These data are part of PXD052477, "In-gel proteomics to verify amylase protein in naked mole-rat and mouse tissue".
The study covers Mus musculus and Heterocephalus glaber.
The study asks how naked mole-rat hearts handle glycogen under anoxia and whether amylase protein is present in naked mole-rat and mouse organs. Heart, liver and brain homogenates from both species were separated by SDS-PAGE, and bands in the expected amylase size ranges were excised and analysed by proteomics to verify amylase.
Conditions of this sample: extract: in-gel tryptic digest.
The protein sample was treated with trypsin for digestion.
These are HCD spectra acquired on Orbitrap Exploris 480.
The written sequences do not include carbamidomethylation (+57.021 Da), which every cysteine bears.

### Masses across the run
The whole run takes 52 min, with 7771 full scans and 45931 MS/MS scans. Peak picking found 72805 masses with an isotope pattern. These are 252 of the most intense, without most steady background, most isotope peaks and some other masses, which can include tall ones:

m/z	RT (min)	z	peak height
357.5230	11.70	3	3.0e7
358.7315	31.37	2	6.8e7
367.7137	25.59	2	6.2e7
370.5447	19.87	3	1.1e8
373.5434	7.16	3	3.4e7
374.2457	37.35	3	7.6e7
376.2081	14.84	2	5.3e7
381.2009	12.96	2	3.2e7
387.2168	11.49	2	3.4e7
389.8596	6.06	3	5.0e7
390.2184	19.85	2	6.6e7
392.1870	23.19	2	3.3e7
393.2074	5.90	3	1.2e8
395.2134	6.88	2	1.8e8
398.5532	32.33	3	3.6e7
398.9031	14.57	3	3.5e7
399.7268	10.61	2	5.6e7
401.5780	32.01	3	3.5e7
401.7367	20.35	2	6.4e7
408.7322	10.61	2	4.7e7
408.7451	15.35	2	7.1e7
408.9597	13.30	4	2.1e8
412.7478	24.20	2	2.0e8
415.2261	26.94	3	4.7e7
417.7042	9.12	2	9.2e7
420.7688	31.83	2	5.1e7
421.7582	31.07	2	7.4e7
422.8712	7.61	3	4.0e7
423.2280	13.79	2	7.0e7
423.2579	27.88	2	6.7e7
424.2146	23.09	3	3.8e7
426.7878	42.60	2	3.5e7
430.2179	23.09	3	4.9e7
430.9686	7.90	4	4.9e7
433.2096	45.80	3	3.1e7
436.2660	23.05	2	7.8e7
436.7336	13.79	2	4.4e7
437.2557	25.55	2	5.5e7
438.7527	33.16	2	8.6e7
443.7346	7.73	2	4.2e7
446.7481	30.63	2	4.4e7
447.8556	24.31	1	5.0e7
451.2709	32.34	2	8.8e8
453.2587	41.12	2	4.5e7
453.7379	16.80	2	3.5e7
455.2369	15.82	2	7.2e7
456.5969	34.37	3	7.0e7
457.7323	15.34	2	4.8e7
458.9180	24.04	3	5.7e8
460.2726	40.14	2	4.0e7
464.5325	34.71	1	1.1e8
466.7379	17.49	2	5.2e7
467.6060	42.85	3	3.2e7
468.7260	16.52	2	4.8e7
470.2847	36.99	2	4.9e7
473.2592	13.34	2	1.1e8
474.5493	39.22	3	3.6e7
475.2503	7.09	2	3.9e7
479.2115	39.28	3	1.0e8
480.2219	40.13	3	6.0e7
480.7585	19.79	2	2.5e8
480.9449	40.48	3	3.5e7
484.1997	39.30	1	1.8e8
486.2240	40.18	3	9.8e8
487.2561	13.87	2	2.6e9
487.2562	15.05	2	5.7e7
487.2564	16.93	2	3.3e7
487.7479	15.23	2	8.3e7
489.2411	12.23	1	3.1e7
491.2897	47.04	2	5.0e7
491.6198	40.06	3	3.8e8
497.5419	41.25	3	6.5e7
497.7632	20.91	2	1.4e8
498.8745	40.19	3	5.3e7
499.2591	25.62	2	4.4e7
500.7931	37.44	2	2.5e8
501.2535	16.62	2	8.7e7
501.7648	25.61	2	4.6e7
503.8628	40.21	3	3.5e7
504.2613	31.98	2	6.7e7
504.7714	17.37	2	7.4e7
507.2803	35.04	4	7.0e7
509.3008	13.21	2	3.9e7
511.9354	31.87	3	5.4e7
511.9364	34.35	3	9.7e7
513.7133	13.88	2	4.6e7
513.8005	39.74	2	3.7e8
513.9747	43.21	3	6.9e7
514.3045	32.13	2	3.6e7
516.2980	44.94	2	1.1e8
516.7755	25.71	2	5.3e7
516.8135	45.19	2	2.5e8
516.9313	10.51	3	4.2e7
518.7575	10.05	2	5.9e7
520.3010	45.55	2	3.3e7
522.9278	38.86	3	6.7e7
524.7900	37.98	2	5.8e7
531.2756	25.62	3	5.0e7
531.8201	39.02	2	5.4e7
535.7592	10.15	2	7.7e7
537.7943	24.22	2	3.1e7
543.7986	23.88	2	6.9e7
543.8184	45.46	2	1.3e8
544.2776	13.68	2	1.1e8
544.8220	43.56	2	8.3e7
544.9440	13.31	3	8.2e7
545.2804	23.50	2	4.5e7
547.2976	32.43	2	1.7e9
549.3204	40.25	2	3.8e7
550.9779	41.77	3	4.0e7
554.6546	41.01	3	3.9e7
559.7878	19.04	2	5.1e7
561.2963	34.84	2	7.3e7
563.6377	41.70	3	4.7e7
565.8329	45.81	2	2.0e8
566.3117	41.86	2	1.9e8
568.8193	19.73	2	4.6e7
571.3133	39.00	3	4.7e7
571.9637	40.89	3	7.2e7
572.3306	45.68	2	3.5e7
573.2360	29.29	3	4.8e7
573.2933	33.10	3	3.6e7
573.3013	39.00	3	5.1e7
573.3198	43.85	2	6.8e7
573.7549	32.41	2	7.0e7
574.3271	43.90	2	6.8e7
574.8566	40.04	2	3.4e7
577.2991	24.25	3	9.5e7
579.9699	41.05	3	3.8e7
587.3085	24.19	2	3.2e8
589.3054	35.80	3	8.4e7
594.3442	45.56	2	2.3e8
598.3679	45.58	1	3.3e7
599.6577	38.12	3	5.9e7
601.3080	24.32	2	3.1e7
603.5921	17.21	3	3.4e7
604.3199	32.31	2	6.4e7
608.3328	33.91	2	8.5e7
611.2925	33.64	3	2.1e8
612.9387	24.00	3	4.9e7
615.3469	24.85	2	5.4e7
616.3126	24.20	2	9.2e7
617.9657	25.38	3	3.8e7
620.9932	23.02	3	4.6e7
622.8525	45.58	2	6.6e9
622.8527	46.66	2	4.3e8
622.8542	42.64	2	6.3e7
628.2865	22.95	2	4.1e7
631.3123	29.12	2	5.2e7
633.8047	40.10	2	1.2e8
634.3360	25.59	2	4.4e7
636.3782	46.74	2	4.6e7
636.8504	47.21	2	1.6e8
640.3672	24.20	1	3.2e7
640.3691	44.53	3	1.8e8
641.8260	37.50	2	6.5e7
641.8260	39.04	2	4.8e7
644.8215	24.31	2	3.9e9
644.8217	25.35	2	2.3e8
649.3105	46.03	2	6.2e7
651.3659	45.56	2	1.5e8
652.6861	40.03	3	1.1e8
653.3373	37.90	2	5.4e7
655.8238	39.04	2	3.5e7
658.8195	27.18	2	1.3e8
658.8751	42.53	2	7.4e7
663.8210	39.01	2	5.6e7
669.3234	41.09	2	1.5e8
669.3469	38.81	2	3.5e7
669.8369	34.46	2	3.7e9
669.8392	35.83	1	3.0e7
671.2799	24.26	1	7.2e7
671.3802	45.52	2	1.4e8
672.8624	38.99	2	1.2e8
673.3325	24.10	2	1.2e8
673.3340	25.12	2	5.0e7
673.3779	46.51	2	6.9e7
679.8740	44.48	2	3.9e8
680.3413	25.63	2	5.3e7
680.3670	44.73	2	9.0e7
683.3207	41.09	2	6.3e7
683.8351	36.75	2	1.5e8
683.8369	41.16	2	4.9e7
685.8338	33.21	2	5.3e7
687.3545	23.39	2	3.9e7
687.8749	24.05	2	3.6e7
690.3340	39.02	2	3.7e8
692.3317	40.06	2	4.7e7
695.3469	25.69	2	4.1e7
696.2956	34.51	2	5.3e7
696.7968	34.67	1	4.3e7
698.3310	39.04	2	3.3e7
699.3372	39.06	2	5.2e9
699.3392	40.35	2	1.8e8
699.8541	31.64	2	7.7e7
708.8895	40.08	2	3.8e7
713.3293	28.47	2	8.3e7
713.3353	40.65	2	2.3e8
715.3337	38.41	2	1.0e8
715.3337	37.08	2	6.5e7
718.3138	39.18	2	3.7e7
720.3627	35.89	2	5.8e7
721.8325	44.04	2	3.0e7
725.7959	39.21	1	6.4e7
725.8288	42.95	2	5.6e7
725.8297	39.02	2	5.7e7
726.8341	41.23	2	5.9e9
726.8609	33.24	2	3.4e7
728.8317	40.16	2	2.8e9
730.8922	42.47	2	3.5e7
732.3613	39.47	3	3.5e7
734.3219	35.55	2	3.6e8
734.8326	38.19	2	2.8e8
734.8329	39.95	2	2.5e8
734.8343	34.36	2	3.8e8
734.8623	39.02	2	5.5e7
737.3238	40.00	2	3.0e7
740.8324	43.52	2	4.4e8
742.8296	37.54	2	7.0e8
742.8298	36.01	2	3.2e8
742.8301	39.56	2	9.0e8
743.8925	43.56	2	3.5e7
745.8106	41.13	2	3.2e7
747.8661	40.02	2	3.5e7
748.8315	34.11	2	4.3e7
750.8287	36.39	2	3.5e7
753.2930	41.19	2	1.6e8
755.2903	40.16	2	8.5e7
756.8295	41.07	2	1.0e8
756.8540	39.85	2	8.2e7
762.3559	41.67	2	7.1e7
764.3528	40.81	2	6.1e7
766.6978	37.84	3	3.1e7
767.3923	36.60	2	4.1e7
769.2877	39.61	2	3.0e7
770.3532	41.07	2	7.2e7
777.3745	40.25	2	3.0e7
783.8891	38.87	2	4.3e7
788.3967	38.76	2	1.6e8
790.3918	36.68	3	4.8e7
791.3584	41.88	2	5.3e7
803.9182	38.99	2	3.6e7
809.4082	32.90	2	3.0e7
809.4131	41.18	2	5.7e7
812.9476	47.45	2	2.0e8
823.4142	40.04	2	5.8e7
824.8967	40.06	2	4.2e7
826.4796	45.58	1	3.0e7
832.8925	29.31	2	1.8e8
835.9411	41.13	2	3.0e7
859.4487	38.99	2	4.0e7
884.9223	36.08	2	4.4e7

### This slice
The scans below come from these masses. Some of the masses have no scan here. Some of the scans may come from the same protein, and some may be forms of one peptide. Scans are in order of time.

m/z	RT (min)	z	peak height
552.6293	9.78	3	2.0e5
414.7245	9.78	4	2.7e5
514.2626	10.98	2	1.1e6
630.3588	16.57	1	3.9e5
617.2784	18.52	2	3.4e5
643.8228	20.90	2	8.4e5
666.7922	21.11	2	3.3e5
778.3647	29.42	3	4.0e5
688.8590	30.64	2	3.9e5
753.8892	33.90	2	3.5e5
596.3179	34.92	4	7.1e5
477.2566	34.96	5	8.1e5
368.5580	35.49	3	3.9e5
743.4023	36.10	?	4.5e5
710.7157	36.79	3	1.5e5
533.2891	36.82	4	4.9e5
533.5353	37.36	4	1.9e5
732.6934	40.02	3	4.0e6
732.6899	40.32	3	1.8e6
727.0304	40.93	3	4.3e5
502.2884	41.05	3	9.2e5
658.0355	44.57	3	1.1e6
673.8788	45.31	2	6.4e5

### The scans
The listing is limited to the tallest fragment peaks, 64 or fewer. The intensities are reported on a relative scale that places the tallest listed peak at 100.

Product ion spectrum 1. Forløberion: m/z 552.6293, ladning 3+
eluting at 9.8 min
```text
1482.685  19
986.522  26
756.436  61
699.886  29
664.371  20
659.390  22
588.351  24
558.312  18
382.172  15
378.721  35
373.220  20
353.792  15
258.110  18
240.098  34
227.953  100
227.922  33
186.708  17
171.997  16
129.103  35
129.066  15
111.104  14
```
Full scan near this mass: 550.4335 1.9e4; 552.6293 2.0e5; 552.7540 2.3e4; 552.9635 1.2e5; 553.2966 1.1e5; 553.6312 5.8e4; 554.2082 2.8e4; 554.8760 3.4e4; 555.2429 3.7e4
Putative peptide: EQAAAAKETPASKPTR - 90%
From: CapZ-interacting protein (Rcsd1, A0AAX6Q1H3, Heterocephalus glaber)
Annotation:
* 240.098 = b2-H2O+
* 258.110 = b2+
* 373.220 = y3+
* 378.721 = y7++
* 382.172 = b4-H2O+
* 588.351 = y5+
* 659.390 = y6+
* 664.371 = y13++
* 699.886 = y14++
* 756.436 = y7+
* 986.522 = y9+

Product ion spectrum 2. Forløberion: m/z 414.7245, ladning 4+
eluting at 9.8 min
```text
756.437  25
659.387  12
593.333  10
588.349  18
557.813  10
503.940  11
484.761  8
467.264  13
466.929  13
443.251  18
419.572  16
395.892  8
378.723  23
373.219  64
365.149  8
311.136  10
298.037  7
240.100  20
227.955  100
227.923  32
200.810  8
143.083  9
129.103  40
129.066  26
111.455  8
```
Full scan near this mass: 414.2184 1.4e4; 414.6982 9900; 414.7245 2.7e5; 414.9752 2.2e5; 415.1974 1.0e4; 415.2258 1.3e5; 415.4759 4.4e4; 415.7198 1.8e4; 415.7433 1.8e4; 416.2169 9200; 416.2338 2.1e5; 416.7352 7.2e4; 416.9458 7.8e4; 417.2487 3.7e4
Same neutral mass as scan 1, in a different charge state and at about the same time. Recurring here: scan 1's y3+, y5+, y6+, y7+ and y7++.
Putative peptide: EQAAAAKETPASKPTR - 99%
From: CapZ-interacting protein (Rcsd1, A0AAX6Q1H3, Heterocephalus glaber)
Annotation:
* 143.083 = internal-AA
* 240.100 = b2-H2O+
* 311.136 = b3-H2O+
* 373.219 = y3+
* 378.723 = y7++
* 395.892 = y11+++
* 419.572 = y12+++
* 443.251 = y13+++
* 466.929 = y14+++
* 467.264 = y14+++ isotope
* 484.761 = y9-H2O++
* 557.813 = y10++
* 588.349 = y5+
* 593.333 = y11++
* 659.387 = y6+
* 756.437 = y7+

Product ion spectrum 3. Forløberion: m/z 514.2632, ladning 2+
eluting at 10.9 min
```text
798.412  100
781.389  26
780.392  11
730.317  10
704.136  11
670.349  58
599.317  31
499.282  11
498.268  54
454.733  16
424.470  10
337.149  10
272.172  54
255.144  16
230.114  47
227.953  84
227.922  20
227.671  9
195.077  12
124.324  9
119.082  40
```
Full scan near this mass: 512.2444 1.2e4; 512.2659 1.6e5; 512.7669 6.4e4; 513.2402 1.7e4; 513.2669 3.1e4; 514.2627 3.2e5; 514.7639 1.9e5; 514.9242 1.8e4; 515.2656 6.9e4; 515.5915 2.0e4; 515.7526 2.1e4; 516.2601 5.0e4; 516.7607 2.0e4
Putative peptide: TQQATPEPR - 99%
From: CapZ-interacting protein (Rcsd1, A0AAX6Q1H3, Heterocephalus glaber)
Annotation:
* 230.114 = b2+
* 255.144 = y2-NH3+
* 272.172 = y2+
* 454.733 = y8-H2O++
* 498.268 = y4+
* 599.317 = y5+
* 670.349 = y6+
* 781.389 = y7-NH3+
* 798.412 = y7+

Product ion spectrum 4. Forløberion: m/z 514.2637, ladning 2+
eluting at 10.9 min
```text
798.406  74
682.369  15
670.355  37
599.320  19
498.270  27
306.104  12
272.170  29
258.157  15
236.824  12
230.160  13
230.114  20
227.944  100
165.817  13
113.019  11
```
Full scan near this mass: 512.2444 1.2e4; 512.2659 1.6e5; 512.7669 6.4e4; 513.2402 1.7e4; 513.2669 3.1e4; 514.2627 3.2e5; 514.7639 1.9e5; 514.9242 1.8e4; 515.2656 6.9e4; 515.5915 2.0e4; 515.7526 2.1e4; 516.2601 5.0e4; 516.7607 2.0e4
Same precursor as scan 3 and at about the same time. The peaks in common include scan 3's b2+, y2+, y4+, y5+, y6+ and y7+.
Putative peptide: TQQATPEPR - 99%
From: CapZ-interacting protein (Rcsd1, A0AAX6Q1H3, Heterocephalus glaber)
Annotation:
* 230.114 = b2+
* 272.170 = y2+
* 498.270 = y4+
* 599.320 = y5+
* 670.355 = y6+
* 798.406 = y7+

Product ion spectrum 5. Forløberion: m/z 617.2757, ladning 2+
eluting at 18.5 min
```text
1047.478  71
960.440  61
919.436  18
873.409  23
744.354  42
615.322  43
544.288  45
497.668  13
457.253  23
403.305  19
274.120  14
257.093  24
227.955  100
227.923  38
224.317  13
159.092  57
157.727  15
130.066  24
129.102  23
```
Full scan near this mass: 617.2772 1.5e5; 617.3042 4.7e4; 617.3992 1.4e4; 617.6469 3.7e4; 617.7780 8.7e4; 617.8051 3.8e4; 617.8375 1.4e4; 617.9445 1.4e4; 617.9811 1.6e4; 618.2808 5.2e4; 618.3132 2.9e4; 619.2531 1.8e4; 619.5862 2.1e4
Putative peptide: WSSEEASGGPAR - 90%
From: CapZ-interacting protein (Rcsd1, A0AAX6Q1H3, Heterocephalus glaber)
Annotation:
* 159.092 = imm(W)
* 274.120 = b2+
* 457.253 = y5+
* 544.288 = y6+
* 615.322 = y7+
* 873.409 = y9+
* 960.440 = y10+
* 1047.478 = y11+

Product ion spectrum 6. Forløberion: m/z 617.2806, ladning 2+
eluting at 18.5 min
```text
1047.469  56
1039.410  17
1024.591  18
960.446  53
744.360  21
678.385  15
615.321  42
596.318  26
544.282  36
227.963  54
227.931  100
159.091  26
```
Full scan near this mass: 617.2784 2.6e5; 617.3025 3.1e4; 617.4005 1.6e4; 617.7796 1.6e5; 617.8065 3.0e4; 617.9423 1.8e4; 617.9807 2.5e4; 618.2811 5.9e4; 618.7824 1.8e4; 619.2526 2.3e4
The same precursor as scan 5 and at about the same time. The peaks in common include scan 5's y6+, y7+, y10+ and y11+.
Putative peptide: WSSEEASGGPAR - 90%
From: CapZ-interacting protein (Rcsd1, A0AAX6Q1H3, Heterocephalus glaber)
Annotation:
* 159.091 = imm(W)
* 544.282 = y6+
* 615.321 = y7+
* 744.360 = y8+
* 960.446 = y10+
* 1047.469 = y11+

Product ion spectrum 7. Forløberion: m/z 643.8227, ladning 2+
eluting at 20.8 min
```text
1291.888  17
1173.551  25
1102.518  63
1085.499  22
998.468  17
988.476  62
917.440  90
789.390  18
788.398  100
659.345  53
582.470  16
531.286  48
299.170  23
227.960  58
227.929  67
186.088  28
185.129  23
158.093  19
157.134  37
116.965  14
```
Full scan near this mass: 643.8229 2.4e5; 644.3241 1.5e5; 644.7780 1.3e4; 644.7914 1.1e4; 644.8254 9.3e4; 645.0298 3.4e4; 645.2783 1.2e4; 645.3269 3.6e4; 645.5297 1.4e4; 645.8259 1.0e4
Putative peptide: LANAEEQDLQR - 99%
From: Phosphoacetylglucosamine mutase (Pgm3, A0AAX6PW38, Heterocephalus glaber)
Annotation:
* 157.134 = a2+
* 158.093 = y1-NH3+
* 185.129 = b2+
* 186.088 = internal-AN
* 299.170 = b3+
* 531.286 = y4+
* 659.345 = y5+
* 788.398 = y6+
* 917.440 = y7+
* 988.476 = y8+
* 1085.499 = y9-NH3+
* 1102.518 = y9+
* 1173.551 = y10+

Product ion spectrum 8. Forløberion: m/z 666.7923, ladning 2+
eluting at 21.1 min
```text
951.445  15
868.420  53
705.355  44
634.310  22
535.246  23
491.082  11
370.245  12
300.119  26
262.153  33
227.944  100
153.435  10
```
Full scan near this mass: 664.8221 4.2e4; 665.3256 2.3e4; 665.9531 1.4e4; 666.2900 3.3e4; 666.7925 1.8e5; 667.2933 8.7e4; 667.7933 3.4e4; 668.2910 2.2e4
Putative peptide: DTTM[Oxidation]YAVSADSR - 90%
From: Mitochondrial-processing peptidase subunit alpha (PMPCA, A0A0P6JVS7, Heterocephalus glaber)
Annotation:
* 262.153 = y2+
* 300.119 = b3-H2O+
* 535.246 = y5+
* 634.310 = y6+
* 705.355 = y7+
* 868.420 = y8+

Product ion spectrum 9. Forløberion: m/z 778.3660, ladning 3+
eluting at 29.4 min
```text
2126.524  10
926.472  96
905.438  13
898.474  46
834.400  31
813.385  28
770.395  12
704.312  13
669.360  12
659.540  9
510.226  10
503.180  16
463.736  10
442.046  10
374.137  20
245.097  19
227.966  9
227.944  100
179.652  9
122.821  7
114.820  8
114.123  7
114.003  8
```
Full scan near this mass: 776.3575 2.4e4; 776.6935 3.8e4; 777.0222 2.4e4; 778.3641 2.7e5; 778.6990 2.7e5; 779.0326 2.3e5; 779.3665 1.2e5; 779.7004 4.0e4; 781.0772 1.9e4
Putative peptide: SDTQRGPALPM[Oxidation]EEAPVQDTKM[Oxidation] - 90%
From: CapZ-interacting protein (Rcsd1, A0AAX6Q1H3, Heterocephalus glaber)
Annotation:
* 374.137 = internal-PM[Oxidation]E
* 463.736 = b9++
* 503.180 = internal-PM[Oxidation]EE
* 510.226 = y4+
* 669.360 = internal-PVQDTK
* 704.312 = y12++
* 813.385 = b8+
* 834.400 = y7+
* 898.474 = a9+
* 905.438 = y8+
* 926.472 = b9+

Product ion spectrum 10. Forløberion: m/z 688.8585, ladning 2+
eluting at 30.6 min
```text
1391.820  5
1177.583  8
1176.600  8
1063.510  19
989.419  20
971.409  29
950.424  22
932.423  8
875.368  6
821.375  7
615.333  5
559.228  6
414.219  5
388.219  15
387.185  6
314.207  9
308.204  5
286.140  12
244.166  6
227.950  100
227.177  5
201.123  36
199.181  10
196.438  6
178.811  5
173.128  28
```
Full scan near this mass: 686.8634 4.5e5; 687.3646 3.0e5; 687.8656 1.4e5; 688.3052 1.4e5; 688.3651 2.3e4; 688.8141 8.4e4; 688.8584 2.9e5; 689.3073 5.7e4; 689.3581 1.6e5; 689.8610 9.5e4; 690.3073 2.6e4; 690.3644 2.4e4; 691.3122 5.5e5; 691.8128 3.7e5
Putative peptide: no peptide assigned

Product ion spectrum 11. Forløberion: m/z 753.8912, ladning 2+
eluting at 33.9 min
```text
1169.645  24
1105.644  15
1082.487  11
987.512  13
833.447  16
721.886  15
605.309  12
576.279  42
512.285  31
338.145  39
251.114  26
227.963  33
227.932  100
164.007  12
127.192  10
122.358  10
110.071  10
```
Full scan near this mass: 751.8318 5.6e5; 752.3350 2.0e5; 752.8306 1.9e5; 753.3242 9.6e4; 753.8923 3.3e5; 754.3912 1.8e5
Putative peptide: [Acetyl]-AHSPVAVQVPGM[Oxidation]QK - 90%
From: Serine/threonine-protein kinase 26 (MST4, A0A0P6JCW5, Heterocephalus glaber)
Annotation:
* 110.071 = imm(H)
* 251.114 = b2+
* 338.145 = b3+
* 512.285 = y5-CH4SO+
* 576.279 = y5+
* 605.309 = b6+
* 1105.644 = y11-CH4SO+
* 1169.645 = y11+

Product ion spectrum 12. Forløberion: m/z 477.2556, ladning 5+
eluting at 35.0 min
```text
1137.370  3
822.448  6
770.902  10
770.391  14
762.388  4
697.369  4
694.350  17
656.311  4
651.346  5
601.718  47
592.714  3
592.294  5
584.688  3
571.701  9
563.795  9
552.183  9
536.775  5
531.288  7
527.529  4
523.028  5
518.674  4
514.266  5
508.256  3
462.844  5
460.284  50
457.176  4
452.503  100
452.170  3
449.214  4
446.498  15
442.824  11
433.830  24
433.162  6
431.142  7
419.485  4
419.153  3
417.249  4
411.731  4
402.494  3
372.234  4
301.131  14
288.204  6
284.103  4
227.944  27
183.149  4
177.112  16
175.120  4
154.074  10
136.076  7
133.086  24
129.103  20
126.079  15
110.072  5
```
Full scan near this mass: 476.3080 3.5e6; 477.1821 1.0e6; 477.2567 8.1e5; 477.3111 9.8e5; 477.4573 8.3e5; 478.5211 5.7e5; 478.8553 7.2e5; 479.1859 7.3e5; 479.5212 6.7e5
Putative peptide: IYHTSIKPLEQSYKYNELR - 90%
From: Sarcalumenin (Srl, Q7TQ48, Mus musculus)
Annotation:
* 110.072 = imm(H)
* 136.076 = imm(Y)
* 175.120 = y1+
* 288.204 = y2+
* 411.731 = y6++
* 417.249 = y3+
* 514.266 = y4-NH3+
* 531.288 = y4+
* 536.775 = y8++
* 592.294 = y9-NH3++
* 656.311 = y10-H2O++
* 694.350 = y5+
* 697.369 = b6-H2O+
* 770.391 = y12++
* 822.448 = y6+

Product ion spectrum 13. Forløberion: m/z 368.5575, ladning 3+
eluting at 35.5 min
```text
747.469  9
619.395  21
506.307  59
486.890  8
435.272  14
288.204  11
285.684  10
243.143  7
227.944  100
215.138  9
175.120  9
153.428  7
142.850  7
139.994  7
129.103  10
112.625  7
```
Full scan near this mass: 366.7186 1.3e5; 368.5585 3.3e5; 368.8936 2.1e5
Putative peptide: LENKIAFIR - 99%
From: Sarcalumenin (Srl, Q7TQ48, Mus musculus)
Annotation:
* 175.120 = y1+
* 215.138 = a2+
* 243.143 = b4++
* 288.204 = y2+
* 435.272 = y3+
* 506.307 = y4+
* 619.395 = y5+

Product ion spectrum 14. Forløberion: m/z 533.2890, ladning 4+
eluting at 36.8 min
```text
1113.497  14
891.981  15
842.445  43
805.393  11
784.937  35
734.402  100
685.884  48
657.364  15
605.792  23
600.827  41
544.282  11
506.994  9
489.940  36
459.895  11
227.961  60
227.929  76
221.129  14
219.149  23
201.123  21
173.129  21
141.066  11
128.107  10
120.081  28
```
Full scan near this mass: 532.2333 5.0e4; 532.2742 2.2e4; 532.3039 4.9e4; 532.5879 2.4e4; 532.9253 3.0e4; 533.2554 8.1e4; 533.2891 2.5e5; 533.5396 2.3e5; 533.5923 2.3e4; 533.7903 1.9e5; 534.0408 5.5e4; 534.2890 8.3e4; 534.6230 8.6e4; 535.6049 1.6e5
Putative peptide: VTFVDTPGIIENRKQQER - 99%
From: Sarcalumenin (Srl, Q7TQ48, Mus musculus)
Annotation:
* 120.081 = imm(F)
* 173.129 = a2+
* 201.123 = b2+
* 489.940 = y12+++
* 544.282 = y8++
* 600.827 = y9++
* 657.364 = y10++
* 685.884 = y11++
* 734.402 = y12++
* 784.937 = y13++
* 842.445 = y14++
* 891.981 = y15++

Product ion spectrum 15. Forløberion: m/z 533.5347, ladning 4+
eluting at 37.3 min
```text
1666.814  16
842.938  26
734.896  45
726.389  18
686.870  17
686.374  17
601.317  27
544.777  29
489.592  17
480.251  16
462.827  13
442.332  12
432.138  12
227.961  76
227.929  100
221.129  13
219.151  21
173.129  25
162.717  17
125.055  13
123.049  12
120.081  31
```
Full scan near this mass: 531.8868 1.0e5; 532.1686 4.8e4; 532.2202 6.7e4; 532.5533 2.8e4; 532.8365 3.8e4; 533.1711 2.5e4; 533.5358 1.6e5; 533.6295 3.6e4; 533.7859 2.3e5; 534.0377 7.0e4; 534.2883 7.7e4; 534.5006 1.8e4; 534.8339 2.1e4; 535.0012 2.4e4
Putative peptide: VTFVDTPGIIEN[Deamidated]RKQQER - 40%; else VTFVDTPGIIENRKQ[Deamidated]QER - 25%; else VTFVDTPGIIENRKQQ[Deamidated]ER - 25%; else another sequence or form - 10%
From: Sarcalumenin (Srl, Q7TQ48, Mus musculus)
Annotation, assuming the first:
* 120.081 = imm(F)
* 173.129 = a2+
* 480.251 = y7++
* 544.777 = y8++
* 601.317 = y9++
* 686.374 = y11++
* 686.870 = y11++ isotope
* 726.389 = y12-NH3++
* 734.896 = y12++
* 842.938 = y14++

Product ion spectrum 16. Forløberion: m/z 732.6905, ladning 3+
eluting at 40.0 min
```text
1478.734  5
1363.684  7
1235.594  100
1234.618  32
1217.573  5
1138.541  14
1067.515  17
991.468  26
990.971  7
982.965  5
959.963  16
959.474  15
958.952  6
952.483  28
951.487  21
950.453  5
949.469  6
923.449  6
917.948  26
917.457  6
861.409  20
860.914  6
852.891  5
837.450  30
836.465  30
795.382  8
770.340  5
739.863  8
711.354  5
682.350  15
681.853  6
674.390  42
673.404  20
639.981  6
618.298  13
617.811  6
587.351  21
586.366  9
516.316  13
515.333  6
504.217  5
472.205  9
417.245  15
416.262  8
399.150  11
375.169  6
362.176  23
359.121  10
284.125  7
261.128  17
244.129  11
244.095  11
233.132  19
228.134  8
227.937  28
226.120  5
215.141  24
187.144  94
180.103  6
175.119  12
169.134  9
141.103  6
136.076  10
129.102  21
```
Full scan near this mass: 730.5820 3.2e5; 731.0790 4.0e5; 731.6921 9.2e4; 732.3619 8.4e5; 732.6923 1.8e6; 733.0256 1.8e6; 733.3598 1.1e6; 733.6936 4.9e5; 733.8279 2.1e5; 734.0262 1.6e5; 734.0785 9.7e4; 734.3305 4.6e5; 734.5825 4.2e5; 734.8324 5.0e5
Putative peptide: TLM[Oxidation]LNEDKPADDYSAVLQ[Deamidated]R - 90%
From: Sarcalumenin (Srl, Q7TQ48, Mus musculus)
Annotation:
* 136.076 = imm(Y)
* 175.119 = y1+
* 187.144 = a2+
* 215.141 = b2+
* 228.134 = internal-LN
* 233.132 = internal-LM[Oxidation]-CO
* 244.095 = internal-NE
* 244.129 = internal-DK
* 261.128 = internal-LM[Oxidation]
* 284.125 = internal-PAD
* 359.121 = internal-NED
* 362.176 = b3+
* 375.169 = internal-M[Oxidation]LN
* 399.150 = internal-PADD
* 417.245 = y3+
* 472.205 = internal-LNED
* 504.217 = internal-M[Oxidation]LNE
* 516.316 = y4+
* 587.351 = y5+
* 618.298 = y11++
* 674.390 = y6+
* 682.350 = y12++
* 711.354 = p-CH4SO+++
* 739.863 = y13++
* 795.382 = y14-H2O++
* 837.450 = y7+
* 852.891 = y15-NH3++
* 861.409 = y15++
* 917.948 = y16++
* 952.483 = y8+
* 982.965 = y17-NH3++
* 991.468 = y17++
* 1067.515 = y9+
* 1138.541 = y10+
* 1217.573 = y11-H2O+
* 1235.594 = y11+
* 1363.684 = y12+
* 1478.734 = y13+

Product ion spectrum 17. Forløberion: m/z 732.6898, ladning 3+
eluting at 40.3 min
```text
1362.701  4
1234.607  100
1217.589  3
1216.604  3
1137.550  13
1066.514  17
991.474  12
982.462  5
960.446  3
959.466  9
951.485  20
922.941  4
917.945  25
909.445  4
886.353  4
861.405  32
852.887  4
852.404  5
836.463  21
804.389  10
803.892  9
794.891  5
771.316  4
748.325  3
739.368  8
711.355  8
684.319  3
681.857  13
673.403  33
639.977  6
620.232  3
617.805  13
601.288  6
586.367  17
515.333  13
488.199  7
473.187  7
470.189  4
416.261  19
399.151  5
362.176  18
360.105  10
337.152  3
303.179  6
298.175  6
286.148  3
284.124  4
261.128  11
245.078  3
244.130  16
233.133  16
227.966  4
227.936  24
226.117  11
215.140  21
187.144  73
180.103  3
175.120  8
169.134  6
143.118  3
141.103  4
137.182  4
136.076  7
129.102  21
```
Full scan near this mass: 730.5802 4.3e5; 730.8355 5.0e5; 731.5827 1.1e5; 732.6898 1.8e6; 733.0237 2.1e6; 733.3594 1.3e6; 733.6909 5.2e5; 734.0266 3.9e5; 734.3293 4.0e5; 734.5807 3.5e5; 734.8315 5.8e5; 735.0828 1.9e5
Same precursor as scan 16 and at about the same time. A modification may sit on another residue here, which would move the fragments between the two sites. Shared peaks include that scan's b2+, b3+, y1+, y15++, y16++ and y17++.
Putative peptide: TLM[Oxidation]LN[Deamidated]EDKPADDYSAVLQR - 98%
From: Sarcalumenin (Srl, Q7TQ48, Mus musculus)
Annotation:
* 136.076 = imm(Y)
* 175.120 = y1+
* 187.144 = a2+
* 215.140 = b2+
* 233.133 = internal-LM[Oxidation]-CO
* 244.130 = internal-DK
* 245.078 = internal-N[Deamidated]E
* 261.128 = internal-LM[Oxidation]
* 284.124 = internal-PAD
* 286.148 = y2-NH3+
* 298.175 = b3-CH4SO+
* 303.179 = y2+
* 360.105 = internal-N[Deamidated]ED
* 362.176 = b3+
* 399.151 = internal-PADD
* 416.261 = y3+
* 473.187 = internal-LN[Deamidated]ED
* 488.199 = internal-N[Deamidated]EDK
* 515.333 = y4+
* 586.367 = y5+
* 617.805 = y11++
* 673.403 = y6+
* 681.857 = y12++
* 711.355 = p-CH4SO+++
* 739.368 = y13++
* 794.891 = y14-H2O++
* 803.892 = y14++
* 804.389 = y14++ isotope
* 836.463 = y7+
* 852.404 = y15-H2O++
* 852.887 = y15-NH3++
* 861.405 = y15++
* 909.445 = y16-NH3++
* 917.945 = y16++
* 951.485 = y8+
* 959.466 = y17-CH4SO++
* 982.462 = y17-H2O++
* 991.474 = y17++
* 1066.514 = y9+
* 1137.550 = y10+
* 1216.604 = y11-H2O+
* 1217.589 = y11-NH3+
* 1234.607 = y11+
* 1362.701 = y12+

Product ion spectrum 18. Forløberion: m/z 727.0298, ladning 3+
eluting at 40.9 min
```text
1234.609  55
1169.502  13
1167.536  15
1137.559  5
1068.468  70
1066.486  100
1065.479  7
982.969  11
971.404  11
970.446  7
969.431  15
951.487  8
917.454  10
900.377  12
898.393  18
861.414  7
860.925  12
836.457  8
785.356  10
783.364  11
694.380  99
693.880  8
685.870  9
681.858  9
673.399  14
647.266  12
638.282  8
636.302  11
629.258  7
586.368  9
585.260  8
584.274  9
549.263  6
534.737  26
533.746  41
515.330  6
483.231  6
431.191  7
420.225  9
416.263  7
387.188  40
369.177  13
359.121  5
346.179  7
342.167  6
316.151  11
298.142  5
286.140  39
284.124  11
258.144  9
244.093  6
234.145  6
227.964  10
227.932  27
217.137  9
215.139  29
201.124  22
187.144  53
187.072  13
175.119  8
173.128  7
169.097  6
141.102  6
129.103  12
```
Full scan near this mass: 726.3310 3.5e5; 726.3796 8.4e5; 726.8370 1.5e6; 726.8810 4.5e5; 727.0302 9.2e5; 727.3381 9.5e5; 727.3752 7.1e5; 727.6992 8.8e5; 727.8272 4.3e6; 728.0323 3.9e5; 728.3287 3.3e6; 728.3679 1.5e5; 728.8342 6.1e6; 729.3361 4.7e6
Compared with scan 17, this peptide measures about 16.98 Da lighter. Shared peaks include scan 17's y4+, y5+, y6+, y7+, y8+, y10+, y11+ and y12++. Moved by the same mass, divided by the ion's charge: scan 17's y17++ to 982.969.
Putative peptide: TLMLNEDKPADDYSAVLQR - 99%
From: Sarcalumenin (Srl, Q7TQ48, Mus musculus)
Annotation:
* 175.119 = y1+
* 187.144 = a2+
* 215.139 = b2+
* 258.144 = internal-SAV
* 284.124 = internal-PAD
* 346.179 = b3+
* 359.121 = internal-NED
* 416.263 = y3+
* 515.330 = y4+
* 586.368 = y5+
* 673.399 = y6+
* 681.858 = y12++
* 836.457 = y7+
* 917.454 = y16++
* 951.487 = y8+
* 982.969 = y17++
* 1137.559 = y10+
* 1234.609 = y11+

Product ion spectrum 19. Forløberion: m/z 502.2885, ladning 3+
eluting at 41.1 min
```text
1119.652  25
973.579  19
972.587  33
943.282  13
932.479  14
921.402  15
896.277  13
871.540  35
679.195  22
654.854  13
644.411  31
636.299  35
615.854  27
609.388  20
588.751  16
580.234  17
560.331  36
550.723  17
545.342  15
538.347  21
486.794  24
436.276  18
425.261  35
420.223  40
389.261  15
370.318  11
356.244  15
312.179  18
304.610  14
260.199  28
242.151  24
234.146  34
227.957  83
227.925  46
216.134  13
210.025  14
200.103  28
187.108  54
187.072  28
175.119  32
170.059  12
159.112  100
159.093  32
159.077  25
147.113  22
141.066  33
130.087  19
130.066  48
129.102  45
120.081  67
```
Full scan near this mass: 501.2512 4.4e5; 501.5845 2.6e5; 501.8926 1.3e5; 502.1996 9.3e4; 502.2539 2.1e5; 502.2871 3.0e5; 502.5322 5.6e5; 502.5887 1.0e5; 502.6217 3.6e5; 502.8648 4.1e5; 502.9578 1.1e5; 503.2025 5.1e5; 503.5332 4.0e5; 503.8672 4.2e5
Putative peptide: SVAQFTGGIVKLER - 99%
From: Mitochondrial-processing peptidase subunit alpha (PMPCA, A0A0P6JVS7, Heterocephalus glaber)
Annotation:
* 120.081 = imm(F)
* 159.112 = a2+
* 175.119 = y1+
* 187.108 = b2+
* 436.276 = y8++
* 486.794 = y9++
* 545.342 = y4+
* 560.331 = y10++
* 615.854 = y11-NH3++
* 644.411 = y5+
* 871.540 = y8+
* 972.587 = y9+
* 1119.652 = y10+

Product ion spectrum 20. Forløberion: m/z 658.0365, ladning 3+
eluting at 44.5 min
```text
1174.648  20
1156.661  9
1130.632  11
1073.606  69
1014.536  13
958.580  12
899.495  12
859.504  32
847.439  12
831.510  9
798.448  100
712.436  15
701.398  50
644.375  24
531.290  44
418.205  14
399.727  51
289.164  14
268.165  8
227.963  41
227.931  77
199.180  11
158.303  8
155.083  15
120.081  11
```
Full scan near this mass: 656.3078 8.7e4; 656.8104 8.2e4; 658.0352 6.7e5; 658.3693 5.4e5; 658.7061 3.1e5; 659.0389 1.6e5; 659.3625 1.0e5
Putative peptide: LLERVTFVDTPGIIENR - 99%
From: Sarcalumenin (Srl, Q7TQ48, Mus musculus)
Annotation:
* 120.081 = imm(F)
* 155.083 = internal-PG
* 199.180 = a2+
* 268.165 = internal-PGI
* 289.164 = y2+
* 399.727 = y7++
* 418.205 = y3+
* 531.290 = y4+
* 644.375 = y5+
* 701.398 = y6+
* 712.436 = b6+
* 798.448 = y7+
* 831.510 = a7+
* 859.504 = b7+
* 899.495 = y8+
* 958.580 = b8+
* 1073.606 = b9+
* 1174.648 = b10+

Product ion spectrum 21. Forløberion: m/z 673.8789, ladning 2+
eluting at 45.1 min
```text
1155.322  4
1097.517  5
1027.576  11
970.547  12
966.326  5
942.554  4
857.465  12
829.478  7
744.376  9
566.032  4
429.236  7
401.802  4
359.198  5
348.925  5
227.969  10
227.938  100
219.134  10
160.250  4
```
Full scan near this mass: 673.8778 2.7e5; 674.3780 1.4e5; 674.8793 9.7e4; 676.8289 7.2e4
Putative peptide: YGGRPVNLLGTSL - 90%
From: CDK5 regulatory subunit-associated protein 3 isoform X1 (Cdk5rap3, A0AAX6PUY0, Heterocephalus glaber)
Annotation:
* 219.134 = y2+
* 429.236 = b8++
* 744.376 = b7+
* 857.465 = b8+
* 942.554 = a9+
* 970.547 = b9+
* 1027.576 = b10+

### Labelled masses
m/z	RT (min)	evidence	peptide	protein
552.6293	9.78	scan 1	EQAAAAKETPASKPTR	Rcsd1
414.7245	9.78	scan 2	EQAAAAKETPASKPTR	Rcsd1
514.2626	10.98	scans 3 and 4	TQQATPEPR	Rcsd1
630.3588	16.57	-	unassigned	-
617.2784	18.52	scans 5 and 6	WSSEEASGGPAR	Rcsd1
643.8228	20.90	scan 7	LANAEEQDLQR	Pgm3
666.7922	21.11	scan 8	DTTM[Oxidation]YAVSADSR	PMPCA
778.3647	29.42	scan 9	SDTQRGPALPM[Oxidation]EEAPVQDTKM[Oxidation]	Rcsd1
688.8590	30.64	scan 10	unassigned	-
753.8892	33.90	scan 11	[Acetyl]-AHSPVAVQVPGM[Oxidation]QK	MST4
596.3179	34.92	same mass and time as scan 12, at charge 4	IYHTSIKPLEQSYKYNELR	Srl
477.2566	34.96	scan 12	IYHTSIKPLEQSYKYNELR	Srl
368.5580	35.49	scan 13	LENKIAFIR	Srl
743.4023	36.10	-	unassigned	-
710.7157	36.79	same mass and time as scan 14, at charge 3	VTFVDTPGIIENRKQQER	Srl
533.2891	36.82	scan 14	VTFVDTPGIIENRKQQER	Srl
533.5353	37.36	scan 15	VTFVDTPGIIEN[Deamidated]RKQQER (site uncertain)	Srl
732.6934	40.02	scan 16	TLM[Oxidation]LNEDKPADDYSAVLQ[Deamidated]R	Srl
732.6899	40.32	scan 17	TLM[Oxidation]LN[Deamidated]EDKPADDYSAVLQR	Srl
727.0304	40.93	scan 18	TLMLNEDKPADDYSAVLQR	Srl
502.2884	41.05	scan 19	SVAQFTGGIVKLER	PMPCA
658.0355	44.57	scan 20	LLERVTFVDTPGIIENR	Srl
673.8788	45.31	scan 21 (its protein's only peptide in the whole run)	YGGRPVNLLGTSL	Cdk5rap3 (rests on one peptide)

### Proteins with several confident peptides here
- Scans 1, 2, 3, 4, 5, 6 and 9: 4 peptides of CapZ-interacting protein (Rcsd1, A0AAX6Q1H3, Heterocephalus glaber). These scans cover residues 152-167, 374-385 and 486-515 of its 515 residues.
- Scans 8 and 19: 2 peptides of Mitochondrial-processing peptidase subunit alpha (PMPCA, A0A0P6JVS7, Heterocephalus glaber). These scans cover residues 146-157 and 288-301 of its 524 residues.
- Scans 12, 13, 14, 15, 16, 17, 18 and 20: 5 peptides of Sarcalumenin (Srl, Q7TQ48, Mus musculus). These scans cover residues 40-58, 62-80, 181-202 and 325-333 of its 472 residues.